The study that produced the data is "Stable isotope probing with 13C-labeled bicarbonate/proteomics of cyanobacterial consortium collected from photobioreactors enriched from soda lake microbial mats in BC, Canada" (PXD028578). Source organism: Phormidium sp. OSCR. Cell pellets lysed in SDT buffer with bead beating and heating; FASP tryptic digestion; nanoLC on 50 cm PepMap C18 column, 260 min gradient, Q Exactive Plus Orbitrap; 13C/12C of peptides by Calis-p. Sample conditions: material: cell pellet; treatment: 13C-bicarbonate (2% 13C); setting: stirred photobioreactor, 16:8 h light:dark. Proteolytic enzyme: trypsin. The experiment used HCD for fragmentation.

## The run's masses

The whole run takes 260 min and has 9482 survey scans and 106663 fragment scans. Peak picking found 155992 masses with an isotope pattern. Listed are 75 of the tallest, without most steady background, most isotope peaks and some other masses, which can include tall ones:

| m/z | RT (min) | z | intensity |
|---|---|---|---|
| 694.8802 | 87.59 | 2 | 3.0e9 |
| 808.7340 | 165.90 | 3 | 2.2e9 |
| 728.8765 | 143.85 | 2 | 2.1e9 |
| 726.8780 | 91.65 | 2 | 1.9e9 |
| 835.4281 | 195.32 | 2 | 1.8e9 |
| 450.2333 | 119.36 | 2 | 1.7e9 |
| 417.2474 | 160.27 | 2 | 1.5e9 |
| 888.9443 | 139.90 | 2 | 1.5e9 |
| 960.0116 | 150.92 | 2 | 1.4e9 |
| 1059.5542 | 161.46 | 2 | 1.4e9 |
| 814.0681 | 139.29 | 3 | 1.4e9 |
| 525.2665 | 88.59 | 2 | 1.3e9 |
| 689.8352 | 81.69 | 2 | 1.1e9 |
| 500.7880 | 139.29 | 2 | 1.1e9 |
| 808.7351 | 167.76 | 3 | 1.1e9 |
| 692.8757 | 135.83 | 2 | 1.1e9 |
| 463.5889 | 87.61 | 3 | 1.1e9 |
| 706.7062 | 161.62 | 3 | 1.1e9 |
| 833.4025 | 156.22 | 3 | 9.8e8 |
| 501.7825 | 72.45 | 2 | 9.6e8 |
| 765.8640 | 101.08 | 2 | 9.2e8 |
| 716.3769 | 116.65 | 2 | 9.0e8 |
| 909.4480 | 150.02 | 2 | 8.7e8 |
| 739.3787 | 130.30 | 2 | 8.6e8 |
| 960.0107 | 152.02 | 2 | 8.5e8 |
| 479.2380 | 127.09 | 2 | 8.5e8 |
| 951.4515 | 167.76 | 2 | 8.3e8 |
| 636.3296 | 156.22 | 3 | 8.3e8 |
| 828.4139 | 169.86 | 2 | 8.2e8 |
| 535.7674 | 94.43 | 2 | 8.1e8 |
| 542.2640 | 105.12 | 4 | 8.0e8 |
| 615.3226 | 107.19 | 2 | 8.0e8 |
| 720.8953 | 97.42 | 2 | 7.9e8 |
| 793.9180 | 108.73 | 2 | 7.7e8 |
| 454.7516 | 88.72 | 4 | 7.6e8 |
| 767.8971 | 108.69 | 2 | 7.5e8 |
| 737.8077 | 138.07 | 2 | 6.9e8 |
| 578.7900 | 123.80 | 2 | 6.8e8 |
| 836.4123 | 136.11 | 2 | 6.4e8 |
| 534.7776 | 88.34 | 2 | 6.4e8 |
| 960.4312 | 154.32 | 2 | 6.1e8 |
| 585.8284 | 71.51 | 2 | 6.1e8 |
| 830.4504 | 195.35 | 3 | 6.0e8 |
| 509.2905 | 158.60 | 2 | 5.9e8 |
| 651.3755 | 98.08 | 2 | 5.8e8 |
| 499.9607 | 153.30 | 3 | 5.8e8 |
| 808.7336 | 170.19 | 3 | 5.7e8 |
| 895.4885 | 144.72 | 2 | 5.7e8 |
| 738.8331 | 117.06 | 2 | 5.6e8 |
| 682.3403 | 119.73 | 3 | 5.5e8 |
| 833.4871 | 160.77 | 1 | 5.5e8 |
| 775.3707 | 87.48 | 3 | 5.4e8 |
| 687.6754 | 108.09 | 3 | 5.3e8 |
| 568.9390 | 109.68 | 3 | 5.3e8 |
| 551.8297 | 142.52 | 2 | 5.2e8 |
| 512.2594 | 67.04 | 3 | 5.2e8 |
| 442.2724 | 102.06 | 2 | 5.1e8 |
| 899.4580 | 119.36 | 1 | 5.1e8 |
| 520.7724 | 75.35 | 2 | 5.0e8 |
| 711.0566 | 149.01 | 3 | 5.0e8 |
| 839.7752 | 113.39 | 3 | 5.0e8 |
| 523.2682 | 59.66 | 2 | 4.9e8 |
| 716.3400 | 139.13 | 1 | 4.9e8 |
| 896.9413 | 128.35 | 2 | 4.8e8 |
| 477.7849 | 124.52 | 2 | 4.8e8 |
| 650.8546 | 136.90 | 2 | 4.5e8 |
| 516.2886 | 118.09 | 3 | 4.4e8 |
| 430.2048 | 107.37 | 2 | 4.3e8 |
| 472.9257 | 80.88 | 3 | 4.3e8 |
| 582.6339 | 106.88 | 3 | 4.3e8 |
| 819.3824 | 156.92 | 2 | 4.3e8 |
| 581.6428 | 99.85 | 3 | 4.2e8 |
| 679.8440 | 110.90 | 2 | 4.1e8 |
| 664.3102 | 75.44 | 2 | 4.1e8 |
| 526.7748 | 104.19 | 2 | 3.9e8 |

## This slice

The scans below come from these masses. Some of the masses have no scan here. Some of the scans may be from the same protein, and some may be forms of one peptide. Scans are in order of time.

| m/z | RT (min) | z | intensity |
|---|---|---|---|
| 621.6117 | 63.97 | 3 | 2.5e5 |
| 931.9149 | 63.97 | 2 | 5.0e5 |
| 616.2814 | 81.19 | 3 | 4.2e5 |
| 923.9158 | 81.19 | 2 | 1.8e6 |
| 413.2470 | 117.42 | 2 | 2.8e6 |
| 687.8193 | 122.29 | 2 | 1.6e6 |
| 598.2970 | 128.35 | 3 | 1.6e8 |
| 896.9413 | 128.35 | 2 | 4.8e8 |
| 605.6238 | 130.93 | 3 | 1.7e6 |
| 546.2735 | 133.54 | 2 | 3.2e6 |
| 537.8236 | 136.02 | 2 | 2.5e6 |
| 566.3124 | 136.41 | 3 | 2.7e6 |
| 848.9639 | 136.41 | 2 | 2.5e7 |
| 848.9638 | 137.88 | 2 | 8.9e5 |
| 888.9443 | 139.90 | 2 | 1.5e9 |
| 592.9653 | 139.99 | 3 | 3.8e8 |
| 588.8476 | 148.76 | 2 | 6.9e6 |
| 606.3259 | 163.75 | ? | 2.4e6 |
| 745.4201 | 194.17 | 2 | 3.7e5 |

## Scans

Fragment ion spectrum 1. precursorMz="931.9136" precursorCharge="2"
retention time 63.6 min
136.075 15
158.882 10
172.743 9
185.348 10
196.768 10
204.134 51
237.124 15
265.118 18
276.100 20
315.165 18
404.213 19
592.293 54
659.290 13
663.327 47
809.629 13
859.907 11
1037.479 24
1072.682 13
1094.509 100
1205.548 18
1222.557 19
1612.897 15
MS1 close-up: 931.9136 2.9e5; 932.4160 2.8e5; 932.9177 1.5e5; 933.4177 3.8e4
Best hit: YTTQM(+15.99)QGPNYASTAEGK
Reliability: 99%
Assignments:
  1094.509 y(11)
  592.293 y(6)
  204.134 y(2)
  663.327 y(7)
  1037.479 y(10)
  276.100 int(QM(+15.99))
  1222.557 y(12)
  404.213 y(4)
  1205.548 y(12)-NH3
  315.165 y(3)-H2O
  265.118 b(2)
  136.075 Y immonium
  237.124 a(2)

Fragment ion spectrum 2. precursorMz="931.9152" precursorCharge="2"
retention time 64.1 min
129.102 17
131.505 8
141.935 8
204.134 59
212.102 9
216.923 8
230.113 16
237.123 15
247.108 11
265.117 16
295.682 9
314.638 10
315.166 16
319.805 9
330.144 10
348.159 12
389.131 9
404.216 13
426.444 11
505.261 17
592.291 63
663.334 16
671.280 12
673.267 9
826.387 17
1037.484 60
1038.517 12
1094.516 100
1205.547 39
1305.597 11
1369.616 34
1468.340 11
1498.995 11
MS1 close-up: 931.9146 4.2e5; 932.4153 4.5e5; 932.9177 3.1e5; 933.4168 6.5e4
The same precursor as scan 1. The peaks in common include that scan's b(2), y(2), y(4), y(6), y(7), y(10) and y(11).
Best hit: YTTQM(+15.99)QGPNYASTAEGK
Reliability: 99%
Assignments:
  1094.516 y(11)
  592.291 y(6)
  1037.484 y(10)
  204.134 y(2)
  1205.547 y(12)-NH3
  1369.616 y(13)
  826.387 y(8)
  505.261 y(5)
  129.102 y(1)-H2O
  663.334 y(7)
  265.117 b(2)
  315.166 y(3)-H2O
  230.113 int(TQ)
  237.123 a(2)
  404.216 y(4)
  348.159 b(3)-H2O
  247.108 b(2)-H2O
  1305.597 y(13)-CH4SO
  212.102 int(PN)

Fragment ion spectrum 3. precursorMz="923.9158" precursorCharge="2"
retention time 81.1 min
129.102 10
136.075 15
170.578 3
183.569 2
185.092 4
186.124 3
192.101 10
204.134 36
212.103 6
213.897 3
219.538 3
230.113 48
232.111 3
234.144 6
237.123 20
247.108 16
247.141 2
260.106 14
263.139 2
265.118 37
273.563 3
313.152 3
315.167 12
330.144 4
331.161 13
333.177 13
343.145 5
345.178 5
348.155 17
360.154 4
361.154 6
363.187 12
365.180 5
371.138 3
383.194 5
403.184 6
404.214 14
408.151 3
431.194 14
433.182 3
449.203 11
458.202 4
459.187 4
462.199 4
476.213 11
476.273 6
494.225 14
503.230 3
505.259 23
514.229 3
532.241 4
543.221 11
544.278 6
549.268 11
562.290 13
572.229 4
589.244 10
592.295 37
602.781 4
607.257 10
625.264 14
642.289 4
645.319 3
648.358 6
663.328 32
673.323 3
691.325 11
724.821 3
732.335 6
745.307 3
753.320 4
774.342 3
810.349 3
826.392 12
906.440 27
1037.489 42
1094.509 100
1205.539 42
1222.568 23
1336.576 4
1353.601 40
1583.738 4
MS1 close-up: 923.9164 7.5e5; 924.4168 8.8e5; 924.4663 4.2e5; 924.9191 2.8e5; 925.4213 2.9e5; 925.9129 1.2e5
Compared with scan 1, the neutral mass is about 16.00 Da lighter. Recurring here: that scan's b(2), y(2), y(4), y(6), y(7), y(10), y(11) and y(12).
Best hit: YTTQMQGPNYASTAEGK
Reliability: 99%
Assignments:
  1094.509 y(11)
  230.113 int(TQ)
  1205.539 y(12)-NH3
  1037.489 y(10)
  1353.601 y(13)
  592.295 y(6)
  265.118 b(2)
  204.134 y(2)
  663.328 y(7)
  1222.568 y(12)
  505.259 y(5)
  237.123 a(2)
  348.155 b(3)-H2O
  247.108 b(2)-H2O
  136.075 Y immonium
  404.214 y(4)
  260.106 int(QM)
  625.264 b(5)
  494.225 b(4)
  333.177 y(3)
  331.161 int(TTQ)
  315.167 y(3)-H2O
  826.392 y(8)
  476.213 b(4)-H2O
  129.102 y(1)-H2O
  607.257 b(5)-H2O
  212.103 int(PN)
  361.154 int(TQM)
  732.335 y(14)-H2O++
  343.145 int(TQM-H2O)
  1336.576 y(13)-NH3
  462.199 int(TTQM)
  753.320 b(6)
  602.781 y(12)-H2O++
  313.152 int(TTQ-H2O)
  810.349 b(7)
  232.111 int(QM-CO)
  186.124 y(2)-H2O
  645.319 y(7)-H2O

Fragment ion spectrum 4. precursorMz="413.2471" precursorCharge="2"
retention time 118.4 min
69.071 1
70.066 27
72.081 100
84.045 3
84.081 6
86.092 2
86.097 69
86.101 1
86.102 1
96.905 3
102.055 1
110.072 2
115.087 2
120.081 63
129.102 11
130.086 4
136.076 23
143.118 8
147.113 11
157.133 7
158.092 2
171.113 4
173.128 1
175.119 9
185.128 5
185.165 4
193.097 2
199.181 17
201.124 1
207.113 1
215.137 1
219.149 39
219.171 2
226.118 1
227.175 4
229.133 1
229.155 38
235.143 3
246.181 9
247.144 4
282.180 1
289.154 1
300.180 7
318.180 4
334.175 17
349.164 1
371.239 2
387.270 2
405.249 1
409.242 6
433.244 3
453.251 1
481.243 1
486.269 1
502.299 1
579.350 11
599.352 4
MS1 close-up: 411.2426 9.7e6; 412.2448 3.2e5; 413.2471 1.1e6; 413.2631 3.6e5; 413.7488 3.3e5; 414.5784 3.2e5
Best hit: VFGLYVK
Reliability: 60%
Assignments:
  72.081 V immonium
  86.097 L/I immonium
  120.081 F immonium
  219.149 a(2)
  229.155 y(2)-NH3
  136.076 Y immonium
  334.175 int(GLY)
  129.102 y(1)-H2O
  147.113 y(1)
  579.350 y(5)
  246.181 y(2)
  143.118 int(GL-CO)
  84.081 K-NH3 immonium
  409.242 y(3)
  318.180 int(FGL)
  130.086 y(1)-NH3
  171.113 int(GL)
  247.144 b(2)
  433.244 int(GLYV)
  229.133 b(2)-H2O
  481.243 int(FGLY)

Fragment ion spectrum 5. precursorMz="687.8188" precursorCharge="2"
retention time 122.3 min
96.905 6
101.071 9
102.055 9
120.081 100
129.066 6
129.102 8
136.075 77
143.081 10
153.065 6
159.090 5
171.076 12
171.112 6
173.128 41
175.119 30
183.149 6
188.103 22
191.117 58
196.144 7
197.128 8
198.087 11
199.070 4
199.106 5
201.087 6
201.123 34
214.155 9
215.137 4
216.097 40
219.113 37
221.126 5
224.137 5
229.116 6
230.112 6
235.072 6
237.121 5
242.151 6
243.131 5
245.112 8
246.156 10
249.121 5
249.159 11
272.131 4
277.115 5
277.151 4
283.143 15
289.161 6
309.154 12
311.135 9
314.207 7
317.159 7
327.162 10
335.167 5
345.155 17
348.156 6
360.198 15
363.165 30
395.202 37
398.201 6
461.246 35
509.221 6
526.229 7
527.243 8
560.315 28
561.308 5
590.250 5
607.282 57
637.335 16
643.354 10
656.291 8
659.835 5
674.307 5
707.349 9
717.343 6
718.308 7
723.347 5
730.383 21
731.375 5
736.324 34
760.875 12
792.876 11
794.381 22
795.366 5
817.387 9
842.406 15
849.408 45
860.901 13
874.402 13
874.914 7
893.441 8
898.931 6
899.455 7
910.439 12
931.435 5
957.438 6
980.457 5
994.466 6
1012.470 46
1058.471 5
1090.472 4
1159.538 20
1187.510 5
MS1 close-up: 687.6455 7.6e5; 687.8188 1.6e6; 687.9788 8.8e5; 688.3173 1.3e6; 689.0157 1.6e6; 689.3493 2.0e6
Best hit: NTFYIEPDYGR
Reliability: 99%
Assignments:
  120.081 F immonium
  136.075 Y immonium
  607.282 y(5)
  1012.470 y(8)
  849.408 y(7)
  216.097 b(2)
  395.202 y(3)
  736.324 y(6)
  175.119 y(1)
  363.165 b(3)
  188.103 a(2)
  1159.538 y(9)
  345.155 b(3)-H2O
  198.087 b(2)-H2O
  102.055 E immonium
  718.308 y(6)-H2O
  526.229 b(4)
  994.466 y(8)-H2O
  335.167 a(3)
  221.126 int(TF-CO)
  590.250 y(5)-NH3
  249.121 int(TF)
  243.131 int(IE)
  199.070 b(2)-NH3
  215.137 int(IE-CO)
Probably co-isolated: AFEPTQAEETYSM(+15.99)VTANR (3+), giving b(2) 219.113, y(2) 289.161, b(3) 348.156, y(3) 360.198, y(4) 461.246, y(5) 560.315, y(6) 707.349, y(7) 794.381, y(8) 957.438

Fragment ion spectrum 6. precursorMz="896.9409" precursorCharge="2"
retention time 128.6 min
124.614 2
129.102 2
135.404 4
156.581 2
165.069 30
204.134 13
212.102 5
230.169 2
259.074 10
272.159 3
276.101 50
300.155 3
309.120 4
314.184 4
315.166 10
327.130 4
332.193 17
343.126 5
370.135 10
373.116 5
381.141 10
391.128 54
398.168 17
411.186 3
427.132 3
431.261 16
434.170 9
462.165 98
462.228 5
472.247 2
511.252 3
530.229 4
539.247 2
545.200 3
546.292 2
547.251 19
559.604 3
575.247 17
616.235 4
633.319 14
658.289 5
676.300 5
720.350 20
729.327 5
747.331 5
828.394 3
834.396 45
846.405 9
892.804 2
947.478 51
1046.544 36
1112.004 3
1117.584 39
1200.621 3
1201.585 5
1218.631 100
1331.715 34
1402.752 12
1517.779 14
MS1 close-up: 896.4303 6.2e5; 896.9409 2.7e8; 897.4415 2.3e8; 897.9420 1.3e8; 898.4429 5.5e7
Best hit: M(+15.99)QDAITAVINSSDVQGK
Reliability: 99%
Assignments:
  1218.631 y(12)
  462.165 b(4)
  391.128 b(3)
  947.478 y(9)
  276.101 b(2)
  834.396 y(8)
  1117.584 y(11)
  1046.544 y(10)
  1331.715 y(13)
  720.350 y(7)
  547.251 a(5)
  398.168 b(4)-CH4SO
  575.247 b(5)
  332.193 y(3)
  431.261 y(4)
  1517.779 y(15)
  633.319 y(6)
  204.134 y(2)
  1402.752 y(14)
  315.166 y(3)-NH3
  259.074 b(2)-NH3
  846.405 b(8)
  434.170 a(4)
  212.102 b(2)-CH4SO
  676.300 b(6)
  658.289 b(6)-H2O
  747.331 b(7)
  373.116 b(3)-H2O
  729.327 b(7)-H2O
  327.130 b(3)-CH4SO
  314.184 y(3)-H2O
  1200.621 y(12)-H2O
  511.252 b(5)-CH4SO
  828.394 b(8)-H2O
  300.155 int(DAI)
  272.159 int(TAV)
  546.292 y(5)
  129.102 y(1)-H2O

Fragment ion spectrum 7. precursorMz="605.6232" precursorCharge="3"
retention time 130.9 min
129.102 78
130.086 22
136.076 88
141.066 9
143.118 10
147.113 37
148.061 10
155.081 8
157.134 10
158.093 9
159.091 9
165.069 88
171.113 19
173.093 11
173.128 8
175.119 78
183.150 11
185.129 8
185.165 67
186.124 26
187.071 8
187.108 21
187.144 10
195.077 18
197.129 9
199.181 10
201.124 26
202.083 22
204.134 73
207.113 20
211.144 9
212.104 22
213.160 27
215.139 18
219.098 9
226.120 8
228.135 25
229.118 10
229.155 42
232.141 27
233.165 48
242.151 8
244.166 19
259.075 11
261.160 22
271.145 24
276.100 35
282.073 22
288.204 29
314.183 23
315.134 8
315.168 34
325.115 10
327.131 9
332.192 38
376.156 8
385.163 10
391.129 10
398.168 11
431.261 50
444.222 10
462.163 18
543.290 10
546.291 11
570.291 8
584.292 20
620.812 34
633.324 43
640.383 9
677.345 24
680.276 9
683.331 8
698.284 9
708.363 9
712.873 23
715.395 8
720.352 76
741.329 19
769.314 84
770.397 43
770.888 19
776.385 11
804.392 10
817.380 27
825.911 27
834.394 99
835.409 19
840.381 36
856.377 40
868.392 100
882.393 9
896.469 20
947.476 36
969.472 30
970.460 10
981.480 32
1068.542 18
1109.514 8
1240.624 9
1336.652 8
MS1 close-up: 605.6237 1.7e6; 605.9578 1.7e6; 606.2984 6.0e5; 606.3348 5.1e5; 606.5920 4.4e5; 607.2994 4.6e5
Best hit: unassigned

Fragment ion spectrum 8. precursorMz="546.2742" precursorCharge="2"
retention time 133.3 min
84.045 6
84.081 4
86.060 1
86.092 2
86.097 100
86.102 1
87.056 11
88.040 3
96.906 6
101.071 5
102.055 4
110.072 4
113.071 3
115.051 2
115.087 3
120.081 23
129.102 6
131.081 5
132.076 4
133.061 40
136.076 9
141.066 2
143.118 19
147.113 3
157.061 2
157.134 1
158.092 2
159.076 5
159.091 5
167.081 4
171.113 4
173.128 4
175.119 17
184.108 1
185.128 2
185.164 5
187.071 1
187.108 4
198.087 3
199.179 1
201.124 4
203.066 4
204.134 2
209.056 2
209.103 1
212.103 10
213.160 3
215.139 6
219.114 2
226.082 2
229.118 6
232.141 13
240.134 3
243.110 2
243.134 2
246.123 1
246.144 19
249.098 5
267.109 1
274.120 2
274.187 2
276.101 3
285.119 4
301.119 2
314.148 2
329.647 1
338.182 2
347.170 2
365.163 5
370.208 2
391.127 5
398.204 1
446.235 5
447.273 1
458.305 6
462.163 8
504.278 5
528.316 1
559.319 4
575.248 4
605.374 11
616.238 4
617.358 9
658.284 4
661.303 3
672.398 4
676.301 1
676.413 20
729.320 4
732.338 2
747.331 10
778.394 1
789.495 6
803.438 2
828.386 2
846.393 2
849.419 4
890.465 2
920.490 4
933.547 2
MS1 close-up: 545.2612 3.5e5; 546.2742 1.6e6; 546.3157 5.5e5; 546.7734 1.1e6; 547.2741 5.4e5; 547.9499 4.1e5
Compared with scan 6, the neutral mass is about 701.33 Da lighter. The peaks in common include scan 6's b(2), b(3), b(4), b(5), b(6), b(7) and b(8). Shifted by that mass: scan 6's y(8) to 133.061 (y(1) here), y(9) to 246.144 (y(2) here).
Best hit: M(+15.99)QDAITAVIN
Reliability: 99%
Assignments:
  86.097 L/I immonium
  133.061 y(1)
  246.144 y(2)
  87.056 N immonium
  212.103 b(2)-CH4SO
  747.331 b(7)
  462.163 b(4)
  229.118 y(2)-NH3
  84.045 Q-NH3 immonium
  391.127 b(3)
  101.071 Q immonium
  729.320 b(7)-H2O
  658.284 b(6)-H2O
  575.248 b(5)
  88.040 D immonium
  276.101 b(2)
  115.051 y(1)-H2O
  828.386 b(8)-H2O
  846.393 b(8)
  676.301 b(6)

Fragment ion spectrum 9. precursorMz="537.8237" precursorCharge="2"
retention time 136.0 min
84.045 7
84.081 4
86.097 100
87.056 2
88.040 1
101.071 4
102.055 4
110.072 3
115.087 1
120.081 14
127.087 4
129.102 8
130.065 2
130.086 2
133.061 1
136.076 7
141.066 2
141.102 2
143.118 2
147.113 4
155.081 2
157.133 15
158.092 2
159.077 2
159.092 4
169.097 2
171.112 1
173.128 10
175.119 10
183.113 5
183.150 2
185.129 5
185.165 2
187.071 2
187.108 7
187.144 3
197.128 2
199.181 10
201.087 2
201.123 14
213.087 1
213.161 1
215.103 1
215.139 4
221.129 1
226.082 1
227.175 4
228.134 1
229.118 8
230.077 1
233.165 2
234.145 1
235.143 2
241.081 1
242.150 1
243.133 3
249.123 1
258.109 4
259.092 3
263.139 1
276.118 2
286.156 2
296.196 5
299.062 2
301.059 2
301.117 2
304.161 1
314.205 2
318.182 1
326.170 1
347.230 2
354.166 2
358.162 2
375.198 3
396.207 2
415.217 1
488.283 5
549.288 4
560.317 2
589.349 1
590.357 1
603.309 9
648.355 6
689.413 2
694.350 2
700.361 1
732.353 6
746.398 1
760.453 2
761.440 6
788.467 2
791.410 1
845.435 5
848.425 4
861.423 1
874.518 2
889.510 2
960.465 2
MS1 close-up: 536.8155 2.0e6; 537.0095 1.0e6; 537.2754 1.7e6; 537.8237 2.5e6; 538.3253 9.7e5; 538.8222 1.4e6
Best hit: ISILVSDLSK
Reliability: 99%
Assignments:
  86.097 L/I immonium
  201.123 b(2)
  173.128 a(2)
  129.102 y(1)-H2O
  648.355 y(6)
  761.440 y(7)
  183.113 b(2)-H2O
  296.196 b(3)-H2O
  147.113 y(1)
  549.288 y(5)
  84.081 K-NH3 immonium
  347.230 y(3)
  314.205 b(3)
  130.086 y(1)-NH3
  874.518 y(8)
  88.040 D immonium
  234.145 y(2)
  415.217 int(LVSD)
Probably co-isolated: LDLEDLAER (2+), giving y(1) 175.119, b(2) 229.118, y(2) 304.161, y(3) 375.198, y(4) 488.283, y(5) 603.309, y(6) 732.353, y(7) 845.435, y(8) 960.465

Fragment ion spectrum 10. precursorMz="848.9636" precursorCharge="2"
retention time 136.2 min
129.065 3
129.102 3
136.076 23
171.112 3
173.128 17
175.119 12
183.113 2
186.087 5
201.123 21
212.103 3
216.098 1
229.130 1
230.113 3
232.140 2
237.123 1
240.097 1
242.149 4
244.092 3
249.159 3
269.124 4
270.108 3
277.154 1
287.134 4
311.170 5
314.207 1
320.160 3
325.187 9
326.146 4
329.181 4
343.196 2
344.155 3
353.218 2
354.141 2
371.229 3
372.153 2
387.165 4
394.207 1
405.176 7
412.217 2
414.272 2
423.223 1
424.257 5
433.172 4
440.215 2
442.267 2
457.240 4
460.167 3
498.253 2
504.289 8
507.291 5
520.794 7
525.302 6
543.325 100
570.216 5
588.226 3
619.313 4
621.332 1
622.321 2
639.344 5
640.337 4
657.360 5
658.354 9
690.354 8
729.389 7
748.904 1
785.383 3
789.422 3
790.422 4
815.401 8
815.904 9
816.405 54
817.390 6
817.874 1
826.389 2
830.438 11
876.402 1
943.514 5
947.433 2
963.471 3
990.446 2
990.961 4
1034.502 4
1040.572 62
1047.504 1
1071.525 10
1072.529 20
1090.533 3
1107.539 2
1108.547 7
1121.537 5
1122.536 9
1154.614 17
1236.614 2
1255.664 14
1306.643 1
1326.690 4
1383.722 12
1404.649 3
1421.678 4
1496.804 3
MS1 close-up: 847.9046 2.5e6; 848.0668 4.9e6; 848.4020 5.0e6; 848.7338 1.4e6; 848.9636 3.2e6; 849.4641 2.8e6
Best hit: TVIGATNPLTADPGTIR
Reliability: 99%
Assignments:
  543.325 y(5)
  1040.572 y(10)
  201.123 b(2)
  1154.614 b(12)
  173.128 a(2)
  1255.664 y(12)
  175.119 y(1)
  1383.722 y(14)
  830.438 y(8)
  658.354 y(6)
  325.187 int(NPL)
  729.389 y(7)
  520.794 y(10)++
  525.302 b(6)-H2O
  424.257 b(5)-H2O
  657.360 b(7)
  639.344 b(7)-H2O
  943.514 y(9)
  287.134 int(ATN)
  640.337 b(7)-NH3
  242.149 int(IGA)
  269.124 int(ATN-H2O)
  1326.690 y(13)
  171.112 int(IG)
  344.155 int(GATN)
  212.103 int(NP)
  1496.804 y(15)
  371.229 b(4)
  129.065 int(GA)
  230.113 int(GAT)
  270.108 int(DPG)
  353.218 b(4)-H2O
  442.267 b(5)
  414.272 a(5)
  498.253 int(PLTAD)
  183.113 b(2)-H2O
  343.196 int(IGAT)
  748.904 y(15)++
  216.098 int(TN)
  314.207 b(3)

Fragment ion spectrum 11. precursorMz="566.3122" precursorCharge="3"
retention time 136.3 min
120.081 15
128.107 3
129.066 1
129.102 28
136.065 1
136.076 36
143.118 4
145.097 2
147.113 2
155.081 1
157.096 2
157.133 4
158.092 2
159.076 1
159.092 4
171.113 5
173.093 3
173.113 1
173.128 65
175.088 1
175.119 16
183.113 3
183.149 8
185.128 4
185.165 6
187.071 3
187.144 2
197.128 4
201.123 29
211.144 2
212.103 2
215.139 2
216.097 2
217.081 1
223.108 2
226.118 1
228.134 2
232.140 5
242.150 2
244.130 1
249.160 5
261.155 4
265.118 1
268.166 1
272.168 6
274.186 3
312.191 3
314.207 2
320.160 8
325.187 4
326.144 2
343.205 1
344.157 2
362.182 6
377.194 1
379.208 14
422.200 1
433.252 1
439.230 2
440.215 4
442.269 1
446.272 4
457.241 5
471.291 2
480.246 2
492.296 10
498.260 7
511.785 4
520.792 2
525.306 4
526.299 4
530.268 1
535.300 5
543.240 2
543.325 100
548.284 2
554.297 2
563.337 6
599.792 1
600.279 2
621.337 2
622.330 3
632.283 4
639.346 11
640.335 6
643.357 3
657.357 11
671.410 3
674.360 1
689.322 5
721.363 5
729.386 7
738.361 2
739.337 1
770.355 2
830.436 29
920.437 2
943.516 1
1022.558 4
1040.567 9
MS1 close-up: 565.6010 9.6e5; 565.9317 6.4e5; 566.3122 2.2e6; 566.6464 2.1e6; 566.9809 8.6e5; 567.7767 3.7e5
The same neutral mass as scan 10, in a different charge state and at about the same time. Shared peaks include scan 10's b(5), b(7), y(1), y(7), y(8), y(9), y(10) and y(10)++.
Best hit: TVIGATNPLTADPGTIR
Reliability: 99%
Assignments:
  173.128 a(2)
  201.123 b(2)
  830.436 y(8)
  175.119 y(1)
  657.357 b(7)
  639.346 b(7)-H2O
  1040.567 y(10)
  183.149 int(PL-CO)
  729.386 y(7)
  498.260 int(PLTAD)
  272.168 y(5)++
  640.335 b(7)-NH3
  171.113 int(IG)
  197.128 int(LT-H2O)
  1022.558 b(11)-NH3
  325.187 int(NPL)
  511.785 y(10)-H2O++
  525.306 b(6)-H2O
  526.299 y(5)-NH3
  143.118 int(IG-CO)
  446.272 y(4)
  183.113 b(2)-H2O
  173.093 int(AT)
  312.191 int(PLT)
  187.071 int(AD)
  216.097 int(TN)
  314.207 b(3)
  344.157 int(GATN)
  212.103 int(NP)
  211.144 int(PL)
  215.139 int(LT)
  158.092 y(1)-NH3
  242.150 int(IGA)
  187.144 int(LT-CO)
  145.097 int(AT-CO)
  520.792 y(10)++
  442.269 b(5)
  155.081 int(PG)
  129.066 int(GA)
  943.516 y(9)
  159.076 int(GT)

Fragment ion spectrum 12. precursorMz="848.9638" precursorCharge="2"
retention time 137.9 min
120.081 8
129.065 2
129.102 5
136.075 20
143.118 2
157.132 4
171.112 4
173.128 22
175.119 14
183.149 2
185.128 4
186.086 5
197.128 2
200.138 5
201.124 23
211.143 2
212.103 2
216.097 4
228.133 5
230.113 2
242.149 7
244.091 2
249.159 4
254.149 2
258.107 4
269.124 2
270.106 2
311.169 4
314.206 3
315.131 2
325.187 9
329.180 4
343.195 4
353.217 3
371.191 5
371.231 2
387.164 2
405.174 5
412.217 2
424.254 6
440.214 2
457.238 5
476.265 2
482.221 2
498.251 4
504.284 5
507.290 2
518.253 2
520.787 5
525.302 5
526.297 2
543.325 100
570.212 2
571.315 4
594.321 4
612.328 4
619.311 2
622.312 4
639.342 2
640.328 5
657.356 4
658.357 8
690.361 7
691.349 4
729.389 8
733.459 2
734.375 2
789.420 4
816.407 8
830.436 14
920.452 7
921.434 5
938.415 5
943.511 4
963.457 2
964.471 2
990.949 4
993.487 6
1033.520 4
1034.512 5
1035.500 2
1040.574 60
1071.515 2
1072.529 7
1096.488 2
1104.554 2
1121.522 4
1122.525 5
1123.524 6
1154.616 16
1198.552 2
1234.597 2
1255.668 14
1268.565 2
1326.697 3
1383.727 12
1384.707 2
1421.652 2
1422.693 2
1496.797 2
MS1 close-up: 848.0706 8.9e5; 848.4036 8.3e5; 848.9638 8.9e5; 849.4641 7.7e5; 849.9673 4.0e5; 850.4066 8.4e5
The same precursor as scan 10, but 2 min later. Shared peaks include scan 10's y(8), y(9), y(10), y(10)++, y(12), y(13), y(14) and y(15).
Best hit: TVIGATNPLTADPGTIR
Reliability: 99%
Assignments:
  543.325 y(5)
  1040.574 y(10)
  201.124 b(2)
  173.128 a(2)
  1154.616 b(12)
  175.119 y(1)
  1255.668 y(12)
  830.436 y(8)
  1383.727 y(14)
  325.187 int(NPL)
  729.389 y(7)
  658.357 y(6)
  242.149 int(IGA)
  424.254 b(5)-H2O
  525.302 b(6)-H2O
  640.328 b(7)-NH3
  520.787 y(10)++
  657.356 b(7)
  343.195 int(IGAT)
  789.420 y(16)-H2O++
  216.097 int(TN)
  171.112 int(IG)
  943.511 y(9)
  353.217 b(4)-H2O
  314.206 b(3)
  1326.697 y(13)
  212.103 int(NP)
  230.113 int(GAT)
  639.342 b(7)-H2O
  270.106 int(DPG)
  371.231 b(4)
  1496.797 y(15)
  129.065 int(GA)
  211.143 int(PL)
  183.149 int(PL-CO)
  526.297 y(5)-NH3
  143.118 int(IG-CO)

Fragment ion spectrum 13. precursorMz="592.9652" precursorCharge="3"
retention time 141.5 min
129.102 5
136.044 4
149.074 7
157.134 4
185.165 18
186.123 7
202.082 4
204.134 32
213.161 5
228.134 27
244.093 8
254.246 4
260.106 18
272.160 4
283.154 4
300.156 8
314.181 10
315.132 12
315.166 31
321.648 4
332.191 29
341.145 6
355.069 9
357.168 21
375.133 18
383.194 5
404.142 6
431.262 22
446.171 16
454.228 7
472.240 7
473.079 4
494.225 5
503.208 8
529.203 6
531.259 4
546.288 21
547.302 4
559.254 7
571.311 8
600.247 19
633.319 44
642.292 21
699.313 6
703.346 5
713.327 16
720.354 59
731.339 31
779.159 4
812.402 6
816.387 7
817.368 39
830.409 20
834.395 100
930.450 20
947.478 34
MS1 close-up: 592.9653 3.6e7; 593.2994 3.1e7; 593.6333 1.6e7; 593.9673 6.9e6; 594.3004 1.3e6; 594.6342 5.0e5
Relative to scan 6, this peptide measures about 15.99 Da lighter. Recurring here: that scan's y(2), y(3), y(4), y(5), y(6), y(7), y(8) and y(9). Shifted by that mass: scan 6's b(2) to 260.106, b(3) to 375.133, b(4) to 446.171, b(5) to 559.254, b(7) to 731.339.
Best hit: MQDAITAVINSSDVQGK
Reliability: 99%
Assignments:
  834.395 y(8)
  720.354 y(7)
  633.319 y(6)
  817.368 y(8)-NH3
  947.478 y(9)
  204.134 y(2)
  731.339 b(7)
  315.166 y(3)-NH3
  332.191 y(3)
  228.134 int(IN)
  431.262 y(4)
  642.292 b(6)-H2O
  546.288 y(5)
  830.409 b(8)
  930.450 y(9)-NH3
  375.133 b(3)
  260.106 b(2)
  185.165 int(VI-CO)
  446.171 b(4)
  713.327 b(7)-H2O
  315.132 int(QDA)
  314.181 y(3)-H2O
  244.093 int(QD)
  300.156 int(DAI)
  816.387 y(8)-H2O
  559.254 b(5)
  186.123 y(2)-H2O
  404.142 int(NSSD)
  812.402 b(8)-H2O
  129.102 y(1)-H2O
  703.346 a(7)
  213.161 int(VI)
  272.160 int(TAV)
  531.259 a(5)
  202.082 int(NS)

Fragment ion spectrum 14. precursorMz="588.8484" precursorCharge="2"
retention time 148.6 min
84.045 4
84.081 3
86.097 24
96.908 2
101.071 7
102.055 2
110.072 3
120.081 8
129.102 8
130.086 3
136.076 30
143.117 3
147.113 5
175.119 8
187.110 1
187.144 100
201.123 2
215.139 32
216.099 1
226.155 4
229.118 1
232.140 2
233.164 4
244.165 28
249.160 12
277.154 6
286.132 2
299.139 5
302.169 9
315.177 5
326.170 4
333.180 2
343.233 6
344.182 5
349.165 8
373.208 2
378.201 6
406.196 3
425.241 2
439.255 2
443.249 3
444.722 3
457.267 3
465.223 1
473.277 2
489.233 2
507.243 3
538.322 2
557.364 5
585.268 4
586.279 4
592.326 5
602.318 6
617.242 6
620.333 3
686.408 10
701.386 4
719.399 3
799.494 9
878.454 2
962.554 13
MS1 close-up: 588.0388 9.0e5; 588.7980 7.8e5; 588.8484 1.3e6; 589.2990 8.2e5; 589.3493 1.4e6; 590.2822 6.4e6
Best hit: TLYLETIVPK
Reliability: 99%
Assignments:
  187.144 a(2)
  215.139 b(2)
  136.076 Y immonium
  244.165 y(2)
  86.097 L/I immonium
  962.554 y(8)
  249.160 int(LY-CO)
  686.408 y(6)
  799.494 y(7)
  129.102 y(1)-H2O
  343.233 y(3)
  378.201 b(3)
  602.318 b(5)-H2O
  277.154 int(LY)
  147.113 y(1)
  557.364 y(5)
  344.182 int(LET)
  226.155 y(2)-H2O
  326.170 int(LET-H2O)
  84.045 E-H2O immonium
  620.333 b(5)
  84.081 K-NH3 immonium
  406.196 int(YLE)
  507.243 int(YLET)
  457.267 int(LETI)
  130.086 y(1)-NH3
  443.249 int(ETIV)
  102.055 E immonium
  538.322 y(9)++
  473.277 b(4)-H2O

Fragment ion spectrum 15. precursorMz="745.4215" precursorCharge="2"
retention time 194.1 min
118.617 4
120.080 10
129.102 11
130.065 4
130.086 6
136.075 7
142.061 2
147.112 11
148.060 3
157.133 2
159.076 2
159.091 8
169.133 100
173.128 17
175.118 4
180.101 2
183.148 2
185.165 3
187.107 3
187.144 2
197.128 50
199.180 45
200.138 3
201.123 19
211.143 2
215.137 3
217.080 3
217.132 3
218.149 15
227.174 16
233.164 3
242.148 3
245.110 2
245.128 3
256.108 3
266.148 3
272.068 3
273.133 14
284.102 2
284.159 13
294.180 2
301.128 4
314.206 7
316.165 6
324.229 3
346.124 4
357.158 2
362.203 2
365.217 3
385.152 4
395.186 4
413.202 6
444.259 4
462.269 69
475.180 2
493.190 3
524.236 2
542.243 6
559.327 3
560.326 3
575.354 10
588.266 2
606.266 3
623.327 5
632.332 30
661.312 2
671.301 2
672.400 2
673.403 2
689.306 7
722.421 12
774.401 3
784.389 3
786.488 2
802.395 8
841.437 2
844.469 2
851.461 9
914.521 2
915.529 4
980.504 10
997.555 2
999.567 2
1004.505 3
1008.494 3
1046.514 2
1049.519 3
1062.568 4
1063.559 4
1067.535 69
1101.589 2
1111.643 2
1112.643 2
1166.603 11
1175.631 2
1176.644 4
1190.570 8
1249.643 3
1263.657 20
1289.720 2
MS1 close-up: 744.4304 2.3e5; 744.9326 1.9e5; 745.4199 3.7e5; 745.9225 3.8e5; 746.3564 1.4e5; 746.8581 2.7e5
Best hit: LLPVSEEFLPFAK
Reliability: 99%
Assignments:
  169.133 int(PV-CO)
  462.269 y(4)
  1067.535 y(9)
  197.128 int(PV)
  199.180 a(2)
  632.332 y(11)++
  1263.657 y(11)
  201.123 y(2)-NH3
  227.174 b(2)
  218.149 y(2)
  284.159 int(PVS)
  722.421 y(6)
  1166.603 y(10)
  147.112 y(1)
  129.102 y(1)-H2O
  575.354 y(5)
  120.080 F immonium
  980.504 y(8)
  851.461 y(7)
  689.306 int(PVSEEF)
  316.165 int(PFA)
  130.086 y(1)-NH3
  413.202 int(PVSE)
  542.243 int(PVSEE)
  623.327 y(11)-H2O++
  346.124 int(SEE)
  444.259 y(4)-H2O
  217.080 int(SE)
  493.190 int(SEEF)
  324.229 b(3)
  266.148 int(PVS-H2O)
  365.217 y(3)
  217.132 int(PF-CO)
  245.128 int(PF)
  1049.519 y(9)-H2O
  187.107 int(VS)
  200.138 y(2)-H2O
  211.143 int(LP)
  183.148 int(LP-CO)

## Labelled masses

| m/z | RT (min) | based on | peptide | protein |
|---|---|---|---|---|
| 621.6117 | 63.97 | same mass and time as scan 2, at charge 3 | YTTQM(+15.99)QGPNYASTAEGK | - |
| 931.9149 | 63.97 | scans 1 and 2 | YTTQM(+15.99)QGPNYASTAEGK | - |
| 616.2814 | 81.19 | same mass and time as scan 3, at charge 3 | YTTQMQGPNYASTAEGK | - |
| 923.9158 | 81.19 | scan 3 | YTTQMQGPNYASTAEGK | - |
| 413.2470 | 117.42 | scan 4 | VFGLYVK (uncertain) | - |
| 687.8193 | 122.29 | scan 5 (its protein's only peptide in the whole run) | NTFYIEPDYGR | Ferredoxin (K9VJK0) (rests on one peptide) |
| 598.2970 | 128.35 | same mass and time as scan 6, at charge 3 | M(+15.99)QDAITAVINSSDVQGK | Allophycocyanin beta subunit apoprotein (K9VI63) |
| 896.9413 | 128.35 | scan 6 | M(+15.99)QDAITAVINSSDVQGK | Allophycocyanin beta subunit apoprotein (K9VI63) |
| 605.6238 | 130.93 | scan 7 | no label | - |
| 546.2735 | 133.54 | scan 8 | M(+15.99)QDAITAVIN | Allophycocyanin beta subunit apoprotein (K9VI63) |
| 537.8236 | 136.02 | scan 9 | ISILVSDLSK | - |
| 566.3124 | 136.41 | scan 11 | TVIGATNPLTADPGTIR | - |
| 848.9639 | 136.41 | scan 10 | TVIGATNPLTADPGTIR | - |
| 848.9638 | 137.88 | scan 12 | TVIGATNPLTADPGTIR | - |
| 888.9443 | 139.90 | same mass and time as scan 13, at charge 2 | MQDAITAVINSSDVQGK | Allophycocyanin beta subunit apoprotein (K9VI63) |
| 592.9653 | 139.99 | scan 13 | MQDAITAVINSSDVQGK | Allophycocyanin beta subunit apoprotein (K9VI63) |
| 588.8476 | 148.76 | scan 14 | TLYLETIVPK | - |
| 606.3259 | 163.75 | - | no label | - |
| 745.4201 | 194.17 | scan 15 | LLPVSEEFLPFAK | - |

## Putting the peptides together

- Scans 6, 8 and 13: 2 peptides of Allophycocyanin beta subunit apoprotein (Osc7112_3248, K9VI63, Phormidium nigroviride). These scans cover residues 1-17 of its 161 residues.